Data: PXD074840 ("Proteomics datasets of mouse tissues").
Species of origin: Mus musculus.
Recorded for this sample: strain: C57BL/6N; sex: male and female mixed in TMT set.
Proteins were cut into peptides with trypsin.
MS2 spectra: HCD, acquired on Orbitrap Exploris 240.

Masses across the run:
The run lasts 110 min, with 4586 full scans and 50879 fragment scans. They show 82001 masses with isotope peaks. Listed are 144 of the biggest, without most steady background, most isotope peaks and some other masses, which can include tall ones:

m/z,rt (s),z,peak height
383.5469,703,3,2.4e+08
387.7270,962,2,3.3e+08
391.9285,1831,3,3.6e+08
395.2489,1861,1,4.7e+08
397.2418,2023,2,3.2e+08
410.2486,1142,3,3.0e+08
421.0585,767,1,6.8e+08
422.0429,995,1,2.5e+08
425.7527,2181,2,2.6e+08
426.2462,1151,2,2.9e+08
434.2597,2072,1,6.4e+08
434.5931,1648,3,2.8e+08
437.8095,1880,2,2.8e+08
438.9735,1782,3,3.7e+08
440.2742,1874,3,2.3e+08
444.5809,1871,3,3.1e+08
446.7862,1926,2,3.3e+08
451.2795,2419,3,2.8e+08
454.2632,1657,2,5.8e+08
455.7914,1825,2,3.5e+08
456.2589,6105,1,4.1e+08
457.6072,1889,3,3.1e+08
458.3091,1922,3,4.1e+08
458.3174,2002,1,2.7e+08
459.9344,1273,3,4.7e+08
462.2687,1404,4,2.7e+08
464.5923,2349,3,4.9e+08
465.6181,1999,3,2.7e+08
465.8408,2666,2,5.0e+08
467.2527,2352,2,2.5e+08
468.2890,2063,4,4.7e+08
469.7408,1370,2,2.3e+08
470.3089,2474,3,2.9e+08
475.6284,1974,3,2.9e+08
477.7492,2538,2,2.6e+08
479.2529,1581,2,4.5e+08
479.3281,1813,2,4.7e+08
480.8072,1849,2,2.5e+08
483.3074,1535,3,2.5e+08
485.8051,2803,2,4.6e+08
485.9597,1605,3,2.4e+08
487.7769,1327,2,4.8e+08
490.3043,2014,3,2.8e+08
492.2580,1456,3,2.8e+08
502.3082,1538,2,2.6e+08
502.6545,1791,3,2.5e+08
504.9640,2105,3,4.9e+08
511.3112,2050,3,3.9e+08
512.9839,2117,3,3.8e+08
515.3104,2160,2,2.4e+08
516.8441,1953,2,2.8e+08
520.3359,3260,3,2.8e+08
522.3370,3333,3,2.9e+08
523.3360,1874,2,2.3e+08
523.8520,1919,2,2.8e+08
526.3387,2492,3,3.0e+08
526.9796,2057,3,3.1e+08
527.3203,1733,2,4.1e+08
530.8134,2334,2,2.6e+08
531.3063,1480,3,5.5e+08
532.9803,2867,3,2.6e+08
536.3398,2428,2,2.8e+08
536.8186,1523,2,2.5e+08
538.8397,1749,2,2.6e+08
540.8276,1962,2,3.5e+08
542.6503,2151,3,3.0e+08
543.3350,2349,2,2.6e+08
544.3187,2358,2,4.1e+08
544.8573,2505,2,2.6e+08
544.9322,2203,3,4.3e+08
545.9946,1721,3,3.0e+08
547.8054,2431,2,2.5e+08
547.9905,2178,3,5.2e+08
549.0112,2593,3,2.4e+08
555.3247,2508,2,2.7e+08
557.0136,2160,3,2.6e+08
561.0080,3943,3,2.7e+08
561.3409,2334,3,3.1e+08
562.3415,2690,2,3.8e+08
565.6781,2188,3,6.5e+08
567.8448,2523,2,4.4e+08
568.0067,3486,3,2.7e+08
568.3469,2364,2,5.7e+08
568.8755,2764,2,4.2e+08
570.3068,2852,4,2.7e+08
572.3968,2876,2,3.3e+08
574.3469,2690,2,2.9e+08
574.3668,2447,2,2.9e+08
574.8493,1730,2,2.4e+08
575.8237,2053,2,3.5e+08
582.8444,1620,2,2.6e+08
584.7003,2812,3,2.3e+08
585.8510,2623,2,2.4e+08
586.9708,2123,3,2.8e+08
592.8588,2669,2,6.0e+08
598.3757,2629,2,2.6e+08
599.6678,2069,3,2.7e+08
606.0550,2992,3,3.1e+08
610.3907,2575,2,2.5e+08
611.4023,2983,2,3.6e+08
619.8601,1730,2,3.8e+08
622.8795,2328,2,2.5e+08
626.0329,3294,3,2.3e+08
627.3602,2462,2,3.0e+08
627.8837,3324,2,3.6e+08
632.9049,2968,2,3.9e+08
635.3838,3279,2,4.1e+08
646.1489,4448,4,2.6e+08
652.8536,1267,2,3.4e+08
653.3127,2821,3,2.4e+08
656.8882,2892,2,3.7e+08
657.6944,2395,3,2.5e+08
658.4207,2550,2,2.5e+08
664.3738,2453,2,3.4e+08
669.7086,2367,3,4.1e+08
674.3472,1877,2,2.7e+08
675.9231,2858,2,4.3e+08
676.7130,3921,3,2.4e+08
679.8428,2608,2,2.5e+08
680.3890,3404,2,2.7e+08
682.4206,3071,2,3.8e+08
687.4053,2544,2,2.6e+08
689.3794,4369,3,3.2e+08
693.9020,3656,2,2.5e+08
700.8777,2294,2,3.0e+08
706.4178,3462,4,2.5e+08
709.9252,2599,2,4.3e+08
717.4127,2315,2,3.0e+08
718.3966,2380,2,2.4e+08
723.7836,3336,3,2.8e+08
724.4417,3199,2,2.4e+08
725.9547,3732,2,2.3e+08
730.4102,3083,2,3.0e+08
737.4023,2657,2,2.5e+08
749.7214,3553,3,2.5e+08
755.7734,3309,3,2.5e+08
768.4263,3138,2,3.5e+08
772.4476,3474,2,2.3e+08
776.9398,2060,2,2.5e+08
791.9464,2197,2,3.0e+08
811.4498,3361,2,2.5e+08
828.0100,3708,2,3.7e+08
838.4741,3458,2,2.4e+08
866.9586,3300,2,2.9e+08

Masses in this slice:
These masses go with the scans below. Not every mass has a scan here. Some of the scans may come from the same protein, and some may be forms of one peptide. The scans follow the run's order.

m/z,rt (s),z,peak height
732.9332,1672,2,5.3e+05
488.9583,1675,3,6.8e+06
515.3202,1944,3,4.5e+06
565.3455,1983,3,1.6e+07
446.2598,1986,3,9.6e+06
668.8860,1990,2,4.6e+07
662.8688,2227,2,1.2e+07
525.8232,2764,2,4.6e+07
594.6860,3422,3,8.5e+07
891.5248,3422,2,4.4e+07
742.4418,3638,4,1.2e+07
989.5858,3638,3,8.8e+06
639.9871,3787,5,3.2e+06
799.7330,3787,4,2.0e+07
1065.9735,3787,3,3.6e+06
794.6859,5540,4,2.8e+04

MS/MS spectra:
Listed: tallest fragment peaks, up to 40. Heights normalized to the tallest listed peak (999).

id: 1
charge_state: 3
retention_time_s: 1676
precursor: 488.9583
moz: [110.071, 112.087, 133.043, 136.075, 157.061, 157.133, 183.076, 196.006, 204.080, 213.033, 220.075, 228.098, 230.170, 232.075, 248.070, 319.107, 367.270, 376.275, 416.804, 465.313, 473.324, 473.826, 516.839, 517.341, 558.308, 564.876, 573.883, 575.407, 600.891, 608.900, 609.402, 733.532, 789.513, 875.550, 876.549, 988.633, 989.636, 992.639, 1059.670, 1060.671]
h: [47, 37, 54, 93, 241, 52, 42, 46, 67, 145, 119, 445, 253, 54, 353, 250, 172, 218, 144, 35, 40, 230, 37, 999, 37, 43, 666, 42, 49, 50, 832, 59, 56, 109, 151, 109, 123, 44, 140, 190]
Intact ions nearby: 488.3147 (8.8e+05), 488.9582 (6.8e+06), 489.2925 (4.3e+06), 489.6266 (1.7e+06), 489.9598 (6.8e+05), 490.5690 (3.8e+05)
Peak identities: 376.275 is y1 +K[TMT6plex], 733.532 is y2 +K[TMT6plex], 367.270 is y2++, 416.804 is y3++ +V, 473.826 is y4++ +N, 517.341 is y5++ +S, 573.883 is y6++ +L, 609.402 is y7++ +A, 248.070 is b2 +SC[Carbamidomethyl], 319.107 is b3 +A, 465.313 is y4-NH3++, 564.876 is y6-H2O++, 600.891 is y7-NH3++, 220.075 is a2, 204.080 is internal-C[Carbamidomethyl]A-CO, 232.075 is internal-C[Carbamidomethyl]A, 133.043 is immonium C(cam), 230.170 is intact tag
Peptide: SC[Carbamidomethyl]ALSNVK[TMT6plex]K[TMT6plex]
How sure: 0.99
Other candidates: none
Source protein: Cytosolic 10-formyltetrahydrofolate dehydrogenase (Aldh1l1, Q8R0Y6)

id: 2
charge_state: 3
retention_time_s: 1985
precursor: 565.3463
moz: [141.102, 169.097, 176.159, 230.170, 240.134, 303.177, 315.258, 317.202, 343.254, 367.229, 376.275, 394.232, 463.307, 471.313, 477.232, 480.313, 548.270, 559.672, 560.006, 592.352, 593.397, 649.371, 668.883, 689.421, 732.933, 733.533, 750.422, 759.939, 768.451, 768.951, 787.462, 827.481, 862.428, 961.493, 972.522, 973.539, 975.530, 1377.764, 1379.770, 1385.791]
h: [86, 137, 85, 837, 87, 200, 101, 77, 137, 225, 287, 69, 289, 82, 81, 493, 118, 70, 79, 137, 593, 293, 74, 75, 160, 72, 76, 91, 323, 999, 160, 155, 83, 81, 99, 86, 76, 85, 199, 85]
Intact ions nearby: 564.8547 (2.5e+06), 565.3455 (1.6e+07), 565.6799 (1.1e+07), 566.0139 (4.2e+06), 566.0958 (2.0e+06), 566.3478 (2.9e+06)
Compared with scan 1, this peptide measures about 229.16 Da heavier. Recurring here: scan 1's y1 and y2. Shifted by that mass: scan 1's b2 to 477.232, b3 to 548.270.
Peak identities: 376.275 is y1 +K[TMT6plex], 733.533 is y2 +K[TMT6plex], 689.421 is y8++, 317.202 is b1 +[TMT6plex]-S, 477.232 is b2 +C[Carbamidomethyl], 548.270 is b3 +A, 862.428 is b6 +LSN, 961.493 is b7 +V, 559.672 is p-NH3+++, 230.170 is intact tag, 560.006 is p-NH3+++ isotope
Peptide: [TMT6plex]-SC[Carbamidomethyl]ALSNVK[TMT6plex]K[TMT6plex]
How sure: 0.90
Other candidates: none
Source protein: Cytosolic 10-formyltetrahydrofolate dehydrogenase (Aldh1l1, Q8R0Y6)
Apparently also in the isolation window: [TMT6plex]-HLIPAANTGESK[TMT6plex], 3+, precursor 566.00. Ions: 463.307 is y2, 480.313 is b2, 592.352 is y3, 593.397 is b3, 649.371 is y4, 750.422 is y5

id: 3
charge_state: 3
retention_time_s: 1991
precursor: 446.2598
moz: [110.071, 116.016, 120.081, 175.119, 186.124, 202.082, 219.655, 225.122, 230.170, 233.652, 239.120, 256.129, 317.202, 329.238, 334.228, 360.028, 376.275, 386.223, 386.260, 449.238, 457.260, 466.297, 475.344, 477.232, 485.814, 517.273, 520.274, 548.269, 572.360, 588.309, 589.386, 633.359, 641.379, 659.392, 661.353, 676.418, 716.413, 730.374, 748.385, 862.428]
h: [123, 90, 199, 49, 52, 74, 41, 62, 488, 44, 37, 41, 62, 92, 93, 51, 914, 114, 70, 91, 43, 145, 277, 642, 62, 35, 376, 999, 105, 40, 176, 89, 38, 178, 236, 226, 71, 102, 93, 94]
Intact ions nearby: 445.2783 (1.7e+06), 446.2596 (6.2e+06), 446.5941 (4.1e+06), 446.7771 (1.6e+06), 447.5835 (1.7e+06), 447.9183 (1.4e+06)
Relative to scan 2, this peptide measures about 357.26 Da lighter. Shared peaks include that scan's b1, b2, b3, b6 and y1.
Peak identities: 376.275 is y1 +K[TMT6plex], 475.344 is y2 +V, 589.386 is y3 +N, 676.418 is y4 +S, 317.202 is b1 +[TMT6plex]-S, 477.232 is b2 +C[Carbamidomethyl], 548.269 is b3 +A, 661.353 is b4 +L, 748.385 is b5 +S, 862.428 is b6 +N, 572.360 is y3-NH3, 659.392 is y4-NH3, 730.374 is b5-H2O, 449.238 is a2, 520.274 is a3, 633.359 is a4, 202.082 is internal-SN, 230.170 is intact tag
Peptide: [TMT6plex]-SC[Carbamidomethyl]ALSNVK[TMT6plex]
How sure: 0.99
Other candidates: none
Source protein: Cytosolic 10-formyltetrahydrofolate dehydrogenase (Aldh1l1, Q8R0Y6)

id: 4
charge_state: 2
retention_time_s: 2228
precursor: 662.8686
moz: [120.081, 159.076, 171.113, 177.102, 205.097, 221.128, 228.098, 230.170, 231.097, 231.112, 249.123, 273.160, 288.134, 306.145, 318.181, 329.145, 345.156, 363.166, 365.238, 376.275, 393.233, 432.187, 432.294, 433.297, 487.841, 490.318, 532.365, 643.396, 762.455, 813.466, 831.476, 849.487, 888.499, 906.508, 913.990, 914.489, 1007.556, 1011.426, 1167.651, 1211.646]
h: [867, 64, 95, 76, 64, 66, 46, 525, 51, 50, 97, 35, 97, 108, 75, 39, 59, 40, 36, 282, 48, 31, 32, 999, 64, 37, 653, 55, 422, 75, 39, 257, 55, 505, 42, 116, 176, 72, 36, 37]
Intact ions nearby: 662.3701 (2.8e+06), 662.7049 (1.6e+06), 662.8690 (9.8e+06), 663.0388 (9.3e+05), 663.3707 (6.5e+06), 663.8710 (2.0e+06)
Peak identities: 376.275 is y1 +K[TMT6plex], 433.297 is y2 +G, 532.365 is y3 +V, 762.455 is y5 +TE, 849.487 is y6 +S, 906.508 is y7 +G, 1007.556 is y8 +T, 1211.646 is y10 +GF, 171.113 is b2 +IG, 318.181 is b3 +F, 643.396 is y4-H2O, 831.476 is y6-H2O, 888.499 is y7-H2O, 159.076 is internal-TG, 177.102 is internal-GF-CO, 205.097 is internal-GF, 221.128 is internal-FT-CO, 231.097 is internal-TE, 231.112 is internal-FT-H2O, 249.123 is internal-FT, 288.134 is internal-GFT-H2O, 306.145 is internal-GFT, 363.166 is internal-GFTG, 120.081 is immonium F, 230.170 is intact tag
Peptide: IGFTGSTEVGK[TMT6plex]
How sure: 0.99
Other candidates: none
Source protein: Cytosolic 10-formyltetrahydrofolate dehydrogenase (Aldh1l1, Q8R0Y6)

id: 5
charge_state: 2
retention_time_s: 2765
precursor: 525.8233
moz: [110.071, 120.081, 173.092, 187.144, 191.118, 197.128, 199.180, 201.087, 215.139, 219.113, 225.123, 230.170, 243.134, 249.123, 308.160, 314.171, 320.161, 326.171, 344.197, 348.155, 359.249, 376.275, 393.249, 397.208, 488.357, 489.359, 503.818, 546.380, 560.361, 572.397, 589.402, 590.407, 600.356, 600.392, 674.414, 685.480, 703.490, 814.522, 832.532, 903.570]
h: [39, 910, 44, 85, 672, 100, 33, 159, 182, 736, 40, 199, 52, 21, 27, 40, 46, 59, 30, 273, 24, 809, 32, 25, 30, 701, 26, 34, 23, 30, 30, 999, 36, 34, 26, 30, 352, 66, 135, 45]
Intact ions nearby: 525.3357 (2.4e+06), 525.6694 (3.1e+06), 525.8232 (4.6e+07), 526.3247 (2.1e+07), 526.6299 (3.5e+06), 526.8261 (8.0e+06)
Peak identities: 376.275 is y1 +K[TMT6plex], 489.359 is y2 +L, 590.407 is y3 +T, 703.490 is y4 +L, 832.532 is y5 +E, 903.570 is y6 +A, 219.113 is b2 +FA, 348.155 is b3 +E, 359.249 is y1-NH3, 572.397 is y3-H2O, 685.480 is y4-H2O, 814.522 is y5-H2O, 191.118 is a2, 320.161 is a3, 173.092 is internal-AE-CO, 187.144 is internal-LT-CO, 197.128 is internal-LT-H2O, 201.087 is internal-AE, 215.139 is internal-LT, 225.123 is internal-EL-H2O, 243.134 is internal-EL, 314.171 is internal-AEL, 120.081 is immonium F, 230.170 is intact tag
Peptide: FAELTLK[TMT6plex]
How sure: 0.99
Other candidates: none
Source protein: Cytosolic 10-formyltetrahydrofolate dehydrogenase (Aldh1l1, Q8R0Y6)

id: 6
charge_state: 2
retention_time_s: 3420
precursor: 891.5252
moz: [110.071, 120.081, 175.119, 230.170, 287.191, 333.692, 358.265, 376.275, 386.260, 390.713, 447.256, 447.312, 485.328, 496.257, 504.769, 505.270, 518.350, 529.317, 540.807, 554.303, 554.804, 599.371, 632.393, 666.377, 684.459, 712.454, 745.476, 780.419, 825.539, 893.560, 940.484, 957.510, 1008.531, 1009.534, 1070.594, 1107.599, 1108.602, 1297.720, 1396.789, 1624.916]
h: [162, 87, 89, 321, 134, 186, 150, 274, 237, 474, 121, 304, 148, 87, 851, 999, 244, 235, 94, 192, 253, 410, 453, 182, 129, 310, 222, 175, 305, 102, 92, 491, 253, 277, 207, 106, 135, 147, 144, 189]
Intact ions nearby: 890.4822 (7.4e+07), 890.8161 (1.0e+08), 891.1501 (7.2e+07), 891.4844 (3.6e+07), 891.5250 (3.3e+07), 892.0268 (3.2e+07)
Peak identities: 175.119 is y1 +R, 957.510 is y10, 1070.594 is y11 +L, 1297.720 is y13 +NI, 1396.789 is y14 +V, 287.191 is b1 +[TMT6plex]-G, 386.260 is b2 +V, 485.328 is b3 +V, 599.371 is b4 +N, 712.454 is b5 +I, 825.539 is b6 +L, 940.484 is y10-NH3, 358.265 is a2, 684.459 is a5, 230.170 is intact tag
Peptide: [TMT6plex]-GVVNILPGSGSLVGQR
How sure: 0.90
Other candidates: none
Source protein: Cytosolic 10-formyltetrahydrofolate dehydrogenase (Aldh1l1, Q8R0Y6)
Apparently also in the isolation window: [TMT6plex]-LGEHNIDVLEGNEQFINAAK[TMT6plex], 3+, precursor 890.48. Ions: 376.275 is y1, 447.312 is y2, 518.350 is y3, 529.317 is b3, 632.393 is y4, 666.377 is b4, 745.476 is y5, 780.419 is b5, 1008.531 is b7, 1107.599 is b8

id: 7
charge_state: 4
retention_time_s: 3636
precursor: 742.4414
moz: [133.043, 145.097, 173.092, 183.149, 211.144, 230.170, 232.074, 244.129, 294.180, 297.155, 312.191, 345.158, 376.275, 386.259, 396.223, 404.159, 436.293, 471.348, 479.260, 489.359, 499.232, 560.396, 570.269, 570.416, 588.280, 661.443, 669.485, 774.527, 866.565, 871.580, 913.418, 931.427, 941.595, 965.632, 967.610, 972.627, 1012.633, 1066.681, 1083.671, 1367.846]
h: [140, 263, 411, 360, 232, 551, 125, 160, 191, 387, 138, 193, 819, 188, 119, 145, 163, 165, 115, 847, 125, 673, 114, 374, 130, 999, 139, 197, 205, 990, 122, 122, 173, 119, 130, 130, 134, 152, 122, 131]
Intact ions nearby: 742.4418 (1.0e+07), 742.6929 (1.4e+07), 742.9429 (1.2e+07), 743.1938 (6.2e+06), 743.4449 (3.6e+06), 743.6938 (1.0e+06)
Peak identities: 376.275 is y1 +K[TMT6plex], 489.359 is y2 +L, 560.396 is y3 +A, 661.443 is y4 +T, 774.527 is y5 +L, 871.580 is y6 +P, 436.293 is y6++, 972.627 is y7 +T, 1367.846 is y11, 173.092 is b2 +TA, 244.129 is b3 +A, 404.159 is b4 +C[Carbamidomethyl], 588.280 is b6 +LA, 931.427 is b10, 471.348 is y2-H2O, 499.232 is b5-H2O, 570.269 is b6-H2O, 913.418 is b10-H2O, 145.097 is a2, 183.149 is internal-PL-CO, 211.144 is internal-PL, 232.074 is internal-AC[Carbamidomethyl], 294.180 is internal-TPL-H2O, 297.155 is internal-PAQ, 312.191 is internal-TPL, 345.158 is internal-AC[Carbamidomethyl]L, 396.223 is internal-PAQV, 570.416 is internal-VIK[TMT6plex], 669.485 is internal-VVIK[TMT6plex], 133.043 is immonium C(cam), 230.170 is intact tag
Peptide: TAAC[Carbamidomethyl]LAAGNTVVIK[TMT6plex]PAQVTPLTALK[TMT6plex]
How sure: 0.99
Other candidates: none
Source protein: Cytosolic 10-formyltetrahydrofolate dehydrogenase (Aldh1l1, Q8R0Y6)

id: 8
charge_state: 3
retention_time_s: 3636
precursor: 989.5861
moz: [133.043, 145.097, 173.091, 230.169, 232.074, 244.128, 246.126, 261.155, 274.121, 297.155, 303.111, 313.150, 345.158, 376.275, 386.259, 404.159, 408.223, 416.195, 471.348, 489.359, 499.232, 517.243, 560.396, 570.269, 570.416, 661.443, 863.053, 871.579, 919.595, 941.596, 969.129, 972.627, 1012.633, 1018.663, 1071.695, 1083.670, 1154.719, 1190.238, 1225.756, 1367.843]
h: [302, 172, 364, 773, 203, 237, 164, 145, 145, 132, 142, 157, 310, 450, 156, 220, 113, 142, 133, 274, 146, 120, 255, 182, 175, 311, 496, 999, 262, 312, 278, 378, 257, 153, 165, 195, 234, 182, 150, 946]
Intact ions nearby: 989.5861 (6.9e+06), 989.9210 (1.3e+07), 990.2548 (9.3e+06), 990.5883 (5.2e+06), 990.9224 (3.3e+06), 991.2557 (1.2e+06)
The same neutral mass as scan 7, at another charge and at about the same time. Shared peaks include that scan's b4, y1, y2, y3, y4, y6, y7 and y11.
Peak identities: 376.275 is y1 +K[TMT6plex], 489.359 is y2 +L, 560.396 is y3 +A, 661.443 is y4 +T, 871.579 is y6 +PL, 972.627 is y7 +T, 1071.695 is y8 +V, 1367.843 is y11 +PAQ, 863.053 is y12++ +K[TMT6plex], 919.595 is y13++ +I, 969.129 is y14++ +V, 1018.663 is y15++ +V, 1154.719 is y18++ +GNT, 1190.238 is y19++ +A, 1225.756 is y20++ +A, 173.091 is b2 +TA, 244.128 is b3 +A, 404.159 is b4 +C[Carbamidomethyl], 517.243 is b5 +L, 471.348 is y2-H2O, 499.232 is b5-H2O, 570.269 is b6-H2O, 145.097 is a2, 232.074 is internal-AC[Carbamidomethyl], 246.126 is internal-C[Carbamidomethyl]L-CO, 274.121 is internal-C[Carbamidomethyl]L, 297.155 is internal-PAQ, 303.111 is internal-AAC[Carbamidomethyl], 345.158 is internal-AC[Carbamidomethyl]L, 416.195 is internal-AAC[Carbamidomethyl]L, 570.416 is internal-VIK[TMT6plex], 133.043 is immonium C(cam), 230.169 is intact tag
Peptide: TAAC[Carbamidomethyl]LAAGNTVVIK[TMT6plex]PAQVTPLTALK[TMT6plex]
How sure: 0.99
Other candidates: none
Source protein: Cytosolic 10-formyltetrahydrofolate dehydrogenase (Aldh1l1, Q8R0Y6)

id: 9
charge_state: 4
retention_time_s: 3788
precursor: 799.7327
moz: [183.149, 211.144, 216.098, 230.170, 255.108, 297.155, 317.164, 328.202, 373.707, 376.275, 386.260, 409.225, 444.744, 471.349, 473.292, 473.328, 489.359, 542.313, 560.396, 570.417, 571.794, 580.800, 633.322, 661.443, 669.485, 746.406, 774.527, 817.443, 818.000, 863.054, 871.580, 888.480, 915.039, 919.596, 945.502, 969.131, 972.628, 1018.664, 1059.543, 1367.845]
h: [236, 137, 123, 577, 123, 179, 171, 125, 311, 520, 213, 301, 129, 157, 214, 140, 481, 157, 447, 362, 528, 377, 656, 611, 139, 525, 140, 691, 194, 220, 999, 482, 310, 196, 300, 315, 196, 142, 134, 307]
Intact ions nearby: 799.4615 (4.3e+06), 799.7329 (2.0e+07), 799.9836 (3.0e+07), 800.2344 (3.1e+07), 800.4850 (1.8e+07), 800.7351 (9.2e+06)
Compared with scan 7, the neutral mass is about 229.17 Da heavier. Recurring here: that scan's y1, y2, y3, y4, y5, y6, y7 and y11. Moved by the same mass: that scan's b3 to 473.292, b4 to 633.322, b6 to 817.443.
Peak identities: 376.275 is y1 +K[TMT6plex], 489.359 is y2 +L, 560.396 is y3 +A, 661.443 is y4 +T, 774.527 is y5 +L, 871.580 is y6 +P, 972.628 is y7 +T, 1367.845 is y11, 863.054 is y12++ +K[TMT6plex], 919.596 is y13++ +I, 969.131 is y14++ +V, 1018.664 is y15++ +V, 473.292 is b3 +[TMT6plex]-TAA, 633.322 is b4 +C[Carbamidomethyl], 746.406 is b5 +L, 817.443 is b6 +A, 888.480 is b7 +A, 945.502 is b8 +G, 1059.543 is b9 +N, 915.039 is b14++, 471.349 is y2-H2O, 183.149 is internal-PL-CO, 211.144 is internal-PL, 216.098 is internal-NT, 297.155 is internal-PAQ, 570.417 is internal-VIK[TMT6plex], 669.485 is internal-VVIK[TMT6plex], 230.170 is intact tag
Peptide: [TMT6plex]-TAAC[Carbamidomethyl]LAAGNTVVIK[TMT6plex]PAQVTPLTALK[TMT6plex]
How sure: 0.99
Other candidates: none
Source protein: Cytosolic 10-formyltetrahydrofolate dehydrogenase (Aldh1l1, Q8R0Y6)

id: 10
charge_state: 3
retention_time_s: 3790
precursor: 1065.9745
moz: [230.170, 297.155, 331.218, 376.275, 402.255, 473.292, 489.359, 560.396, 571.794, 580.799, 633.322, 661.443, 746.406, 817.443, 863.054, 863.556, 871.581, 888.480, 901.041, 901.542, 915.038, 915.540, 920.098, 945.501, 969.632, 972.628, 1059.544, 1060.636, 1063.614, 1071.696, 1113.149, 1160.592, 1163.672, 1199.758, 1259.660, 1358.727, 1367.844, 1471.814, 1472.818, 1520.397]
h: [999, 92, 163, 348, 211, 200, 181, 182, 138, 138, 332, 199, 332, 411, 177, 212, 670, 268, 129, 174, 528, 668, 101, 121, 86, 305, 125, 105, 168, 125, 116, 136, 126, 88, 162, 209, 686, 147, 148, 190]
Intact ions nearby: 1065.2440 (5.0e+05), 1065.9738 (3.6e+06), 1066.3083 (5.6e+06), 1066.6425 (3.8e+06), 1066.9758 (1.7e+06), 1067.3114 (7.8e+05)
The same neutral mass as scan 9, in a different charge state and at about the same time. Shared peaks include scan 9's y1, y2, y3, y4, y6, y7, y11 and y12++.
Peak identities: 376.275 is y1 +K[TMT6plex], 489.359 is y2 +L, 560.396 is y3 +A, 661.443 is y4 +T, 871.581 is y6 +PL, 972.628 is y7 +T, 1071.696 is y8 +V, 1199.758 is y9 +Q, 1367.844 is y11 +PA, 863.054 is y12++ +K[TMT6plex], 331.218 is b1 +[TMT6plex]-T, 402.255 is b2 +A, 473.292 is b3 +A, 633.322 is b4 +C[Carbamidomethyl], 746.406 is b5 +L, 817.443 is b6 +A, 888.480 is b7 +A, 945.501 is b8 +G, 1059.544 is b9 +N, 1160.592 is b10 +T, 1259.660 is b11 +V, 1358.727 is b12 +V, 1471.814 is b13 +I, 915.038 is b14++ +K[TMT6plex], 297.155 is internal-PAQ, 230.170 is intact tag, 863.556 is y12++ isotope, 915.540 is b14++ isotope, 1472.818 is b13 isotope
Peptide: [TMT6plex]-TAAC[Carbamidomethyl]LAAGNTVVIK[TMT6plex]PAQVTPLTALK[TMT6plex]
How sure: 0.99
Other candidates: none
Source protein: Cytosolic 10-formyltetrahydrofolate dehydrogenase (Aldh1l1, Q8R0Y6)

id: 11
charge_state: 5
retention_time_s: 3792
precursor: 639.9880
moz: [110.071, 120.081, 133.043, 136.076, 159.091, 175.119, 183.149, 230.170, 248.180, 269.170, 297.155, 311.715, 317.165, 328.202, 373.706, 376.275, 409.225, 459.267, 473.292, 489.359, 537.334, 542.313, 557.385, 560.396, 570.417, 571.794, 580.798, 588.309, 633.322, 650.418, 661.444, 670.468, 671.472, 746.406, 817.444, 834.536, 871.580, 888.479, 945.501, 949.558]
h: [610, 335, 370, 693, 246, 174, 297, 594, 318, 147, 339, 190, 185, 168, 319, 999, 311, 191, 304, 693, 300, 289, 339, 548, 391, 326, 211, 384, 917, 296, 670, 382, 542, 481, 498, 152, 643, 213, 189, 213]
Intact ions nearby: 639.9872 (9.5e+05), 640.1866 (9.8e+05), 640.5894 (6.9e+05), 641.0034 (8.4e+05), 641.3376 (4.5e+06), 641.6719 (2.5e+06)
Same neutral mass as scan 9, at another charge and at about the same time. Recurring here: scan 9's b6, b7, b8, y1, y2, y3, y4 and y6.
Peak identities: 376.275 is y1 +K[TMT6plex], 489.359 is y2 +L, 560.396 is y3 +A, 661.444 is y4 +T, 871.580 is y6 +PL, 473.292 is b3 +[TMT6plex]-TAA, 633.322 is b4 +C[Carbamidomethyl], 746.406 is b5 +L, 817.444 is b6 +A, 888.479 is b7 +A, 945.501 is b8 +G, 297.155 is internal-PAQ, 570.417 is internal-VIK[TMT6plex], 133.043 is immonium C(cam), 230.170 is intact tag
Peptide: [TMT6plex]-TAAC[Carbamidomethyl]LAAGNTVVIK[TMT6plex]PAQVTPLTALK[TMT6plex]
How sure: 0.90
Other candidates: none
Source protein: Cytosolic 10-formyltetrahydrofolate dehydrogenase (Aldh1l1, Q8R0Y6)

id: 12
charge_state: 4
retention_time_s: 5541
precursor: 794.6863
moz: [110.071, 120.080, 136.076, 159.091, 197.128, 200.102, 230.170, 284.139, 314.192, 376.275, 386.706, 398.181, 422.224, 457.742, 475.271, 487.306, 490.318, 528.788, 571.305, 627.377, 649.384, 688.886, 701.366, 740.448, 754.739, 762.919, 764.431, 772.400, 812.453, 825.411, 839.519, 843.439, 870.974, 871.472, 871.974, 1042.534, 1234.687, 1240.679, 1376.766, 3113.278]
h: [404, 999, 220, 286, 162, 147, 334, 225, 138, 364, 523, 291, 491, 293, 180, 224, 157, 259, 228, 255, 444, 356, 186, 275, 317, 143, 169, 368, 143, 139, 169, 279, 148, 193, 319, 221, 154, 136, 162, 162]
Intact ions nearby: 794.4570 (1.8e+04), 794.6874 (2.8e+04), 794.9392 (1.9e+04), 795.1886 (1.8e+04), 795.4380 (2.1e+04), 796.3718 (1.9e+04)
Peak identities: 376.275 is y1 +K[TMT6plex], 649.384 is y3 +SW, 1234.687 is y8, 487.306 is b2 +K[TMT6plex]E, 740.448 is b5 +PVG, 839.519 is b6 +V, 528.788 is b8++ +C[Carbamidomethyl]G, 398.181 is internal-PWN, 136.076 is immonium Y, 159.091 is immonium W, 230.170 is intact tag
Peptide: K[TMT6plex]EPVGVC[Carbamidomethyl]GIVIPWNYPLMMLSWK[TMT6plex]
How sure: 0.50
Other candidates: [TMT6plex]-KEPVGVC[Carbamidomethyl]GIVIPWNYPLMMLSWK[TMT6plex], 0.40
The doubt is over which residue is modified.
Source protein: Cytosolic 10-formyltetrahydrofolate dehydrogenase (Aldh1l1, Q8R0Y6)

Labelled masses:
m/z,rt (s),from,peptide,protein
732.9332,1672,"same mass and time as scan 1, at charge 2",SC[Carbamidomethyl]ALSNVK[TMT6plex]K[TMT6plex],Aldh1l1
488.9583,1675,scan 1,SC[Carbamidomethyl]ALSNVK[TMT6plex]K[TMT6plex],Aldh1l1
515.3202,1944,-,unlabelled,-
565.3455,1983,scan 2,[TMT6plex]-SC[Carbamidomethyl]ALSNVK[TMT6plex]K[TMT6plex],Aldh1l1
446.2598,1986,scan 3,[TMT6plex]-SC[Carbamidomethyl]ALSNVK[TMT6plex],Aldh1l1
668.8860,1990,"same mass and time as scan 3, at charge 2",[TMT6plex]-SC[Carbamidomethyl]ALSNVK[TMT6plex],Aldh1l1
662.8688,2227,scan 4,IGFTGSTEVGK[TMT6plex],Aldh1l1
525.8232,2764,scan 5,FAELTLK[TMT6plex],Aldh1l1
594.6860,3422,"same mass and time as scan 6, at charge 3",[TMT6plex]-GVVNILPGSGSLVGQR,Aldh1l1
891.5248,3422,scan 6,[TMT6plex]-GVVNILPGSGSLVGQR,Aldh1l1
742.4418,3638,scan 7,TAAC[Carbamidomethyl]LAAGNTVVIK[TMT6plex]PAQVTPLTALK[TMT6plex],Aldh1l1
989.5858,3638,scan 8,TAAC[Carbamidomethyl]LAAGNTVVIK[TMT6plex]PAQVTPLTALK[TMT6plex],Aldh1l1
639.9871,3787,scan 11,[TMT6plex]-TAAC[Carbamidomethyl]LAAGNTVVIK[TMT6plex]PAQVTPLTALK[TMT6plex],Aldh1l1
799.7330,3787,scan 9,[TMT6plex]-TAAC[Carbamidomethyl]LAAGNTVVIK[TMT6plex]PAQVTPLTALK[TMT6plex],Aldh1l1
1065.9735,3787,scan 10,[TMT6plex]-TAAC[Carbamidomethyl]LAAGNTVVIK[TMT6plex]PAQVTPLTALK[TMT6plex],Aldh1l1
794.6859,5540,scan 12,K[TMT6plex]EPVGVC[Carbamidomethyl]GIVIPWNYPLMMLSWK[TMT6plex] (site uncertain),Aldh1l1

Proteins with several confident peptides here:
- Scans 1, 2, 3, 4, 5, 6, 7, 8, 9, 10, 11 and 12: 7 peptides of Cytosolic 10-formyltetrahydrofolate dehydrogenase (Aldh1l1, Q8R0Y6). These scans cover residues 561-615, 621-636, 646-656 and 661-669 of its 902 residues.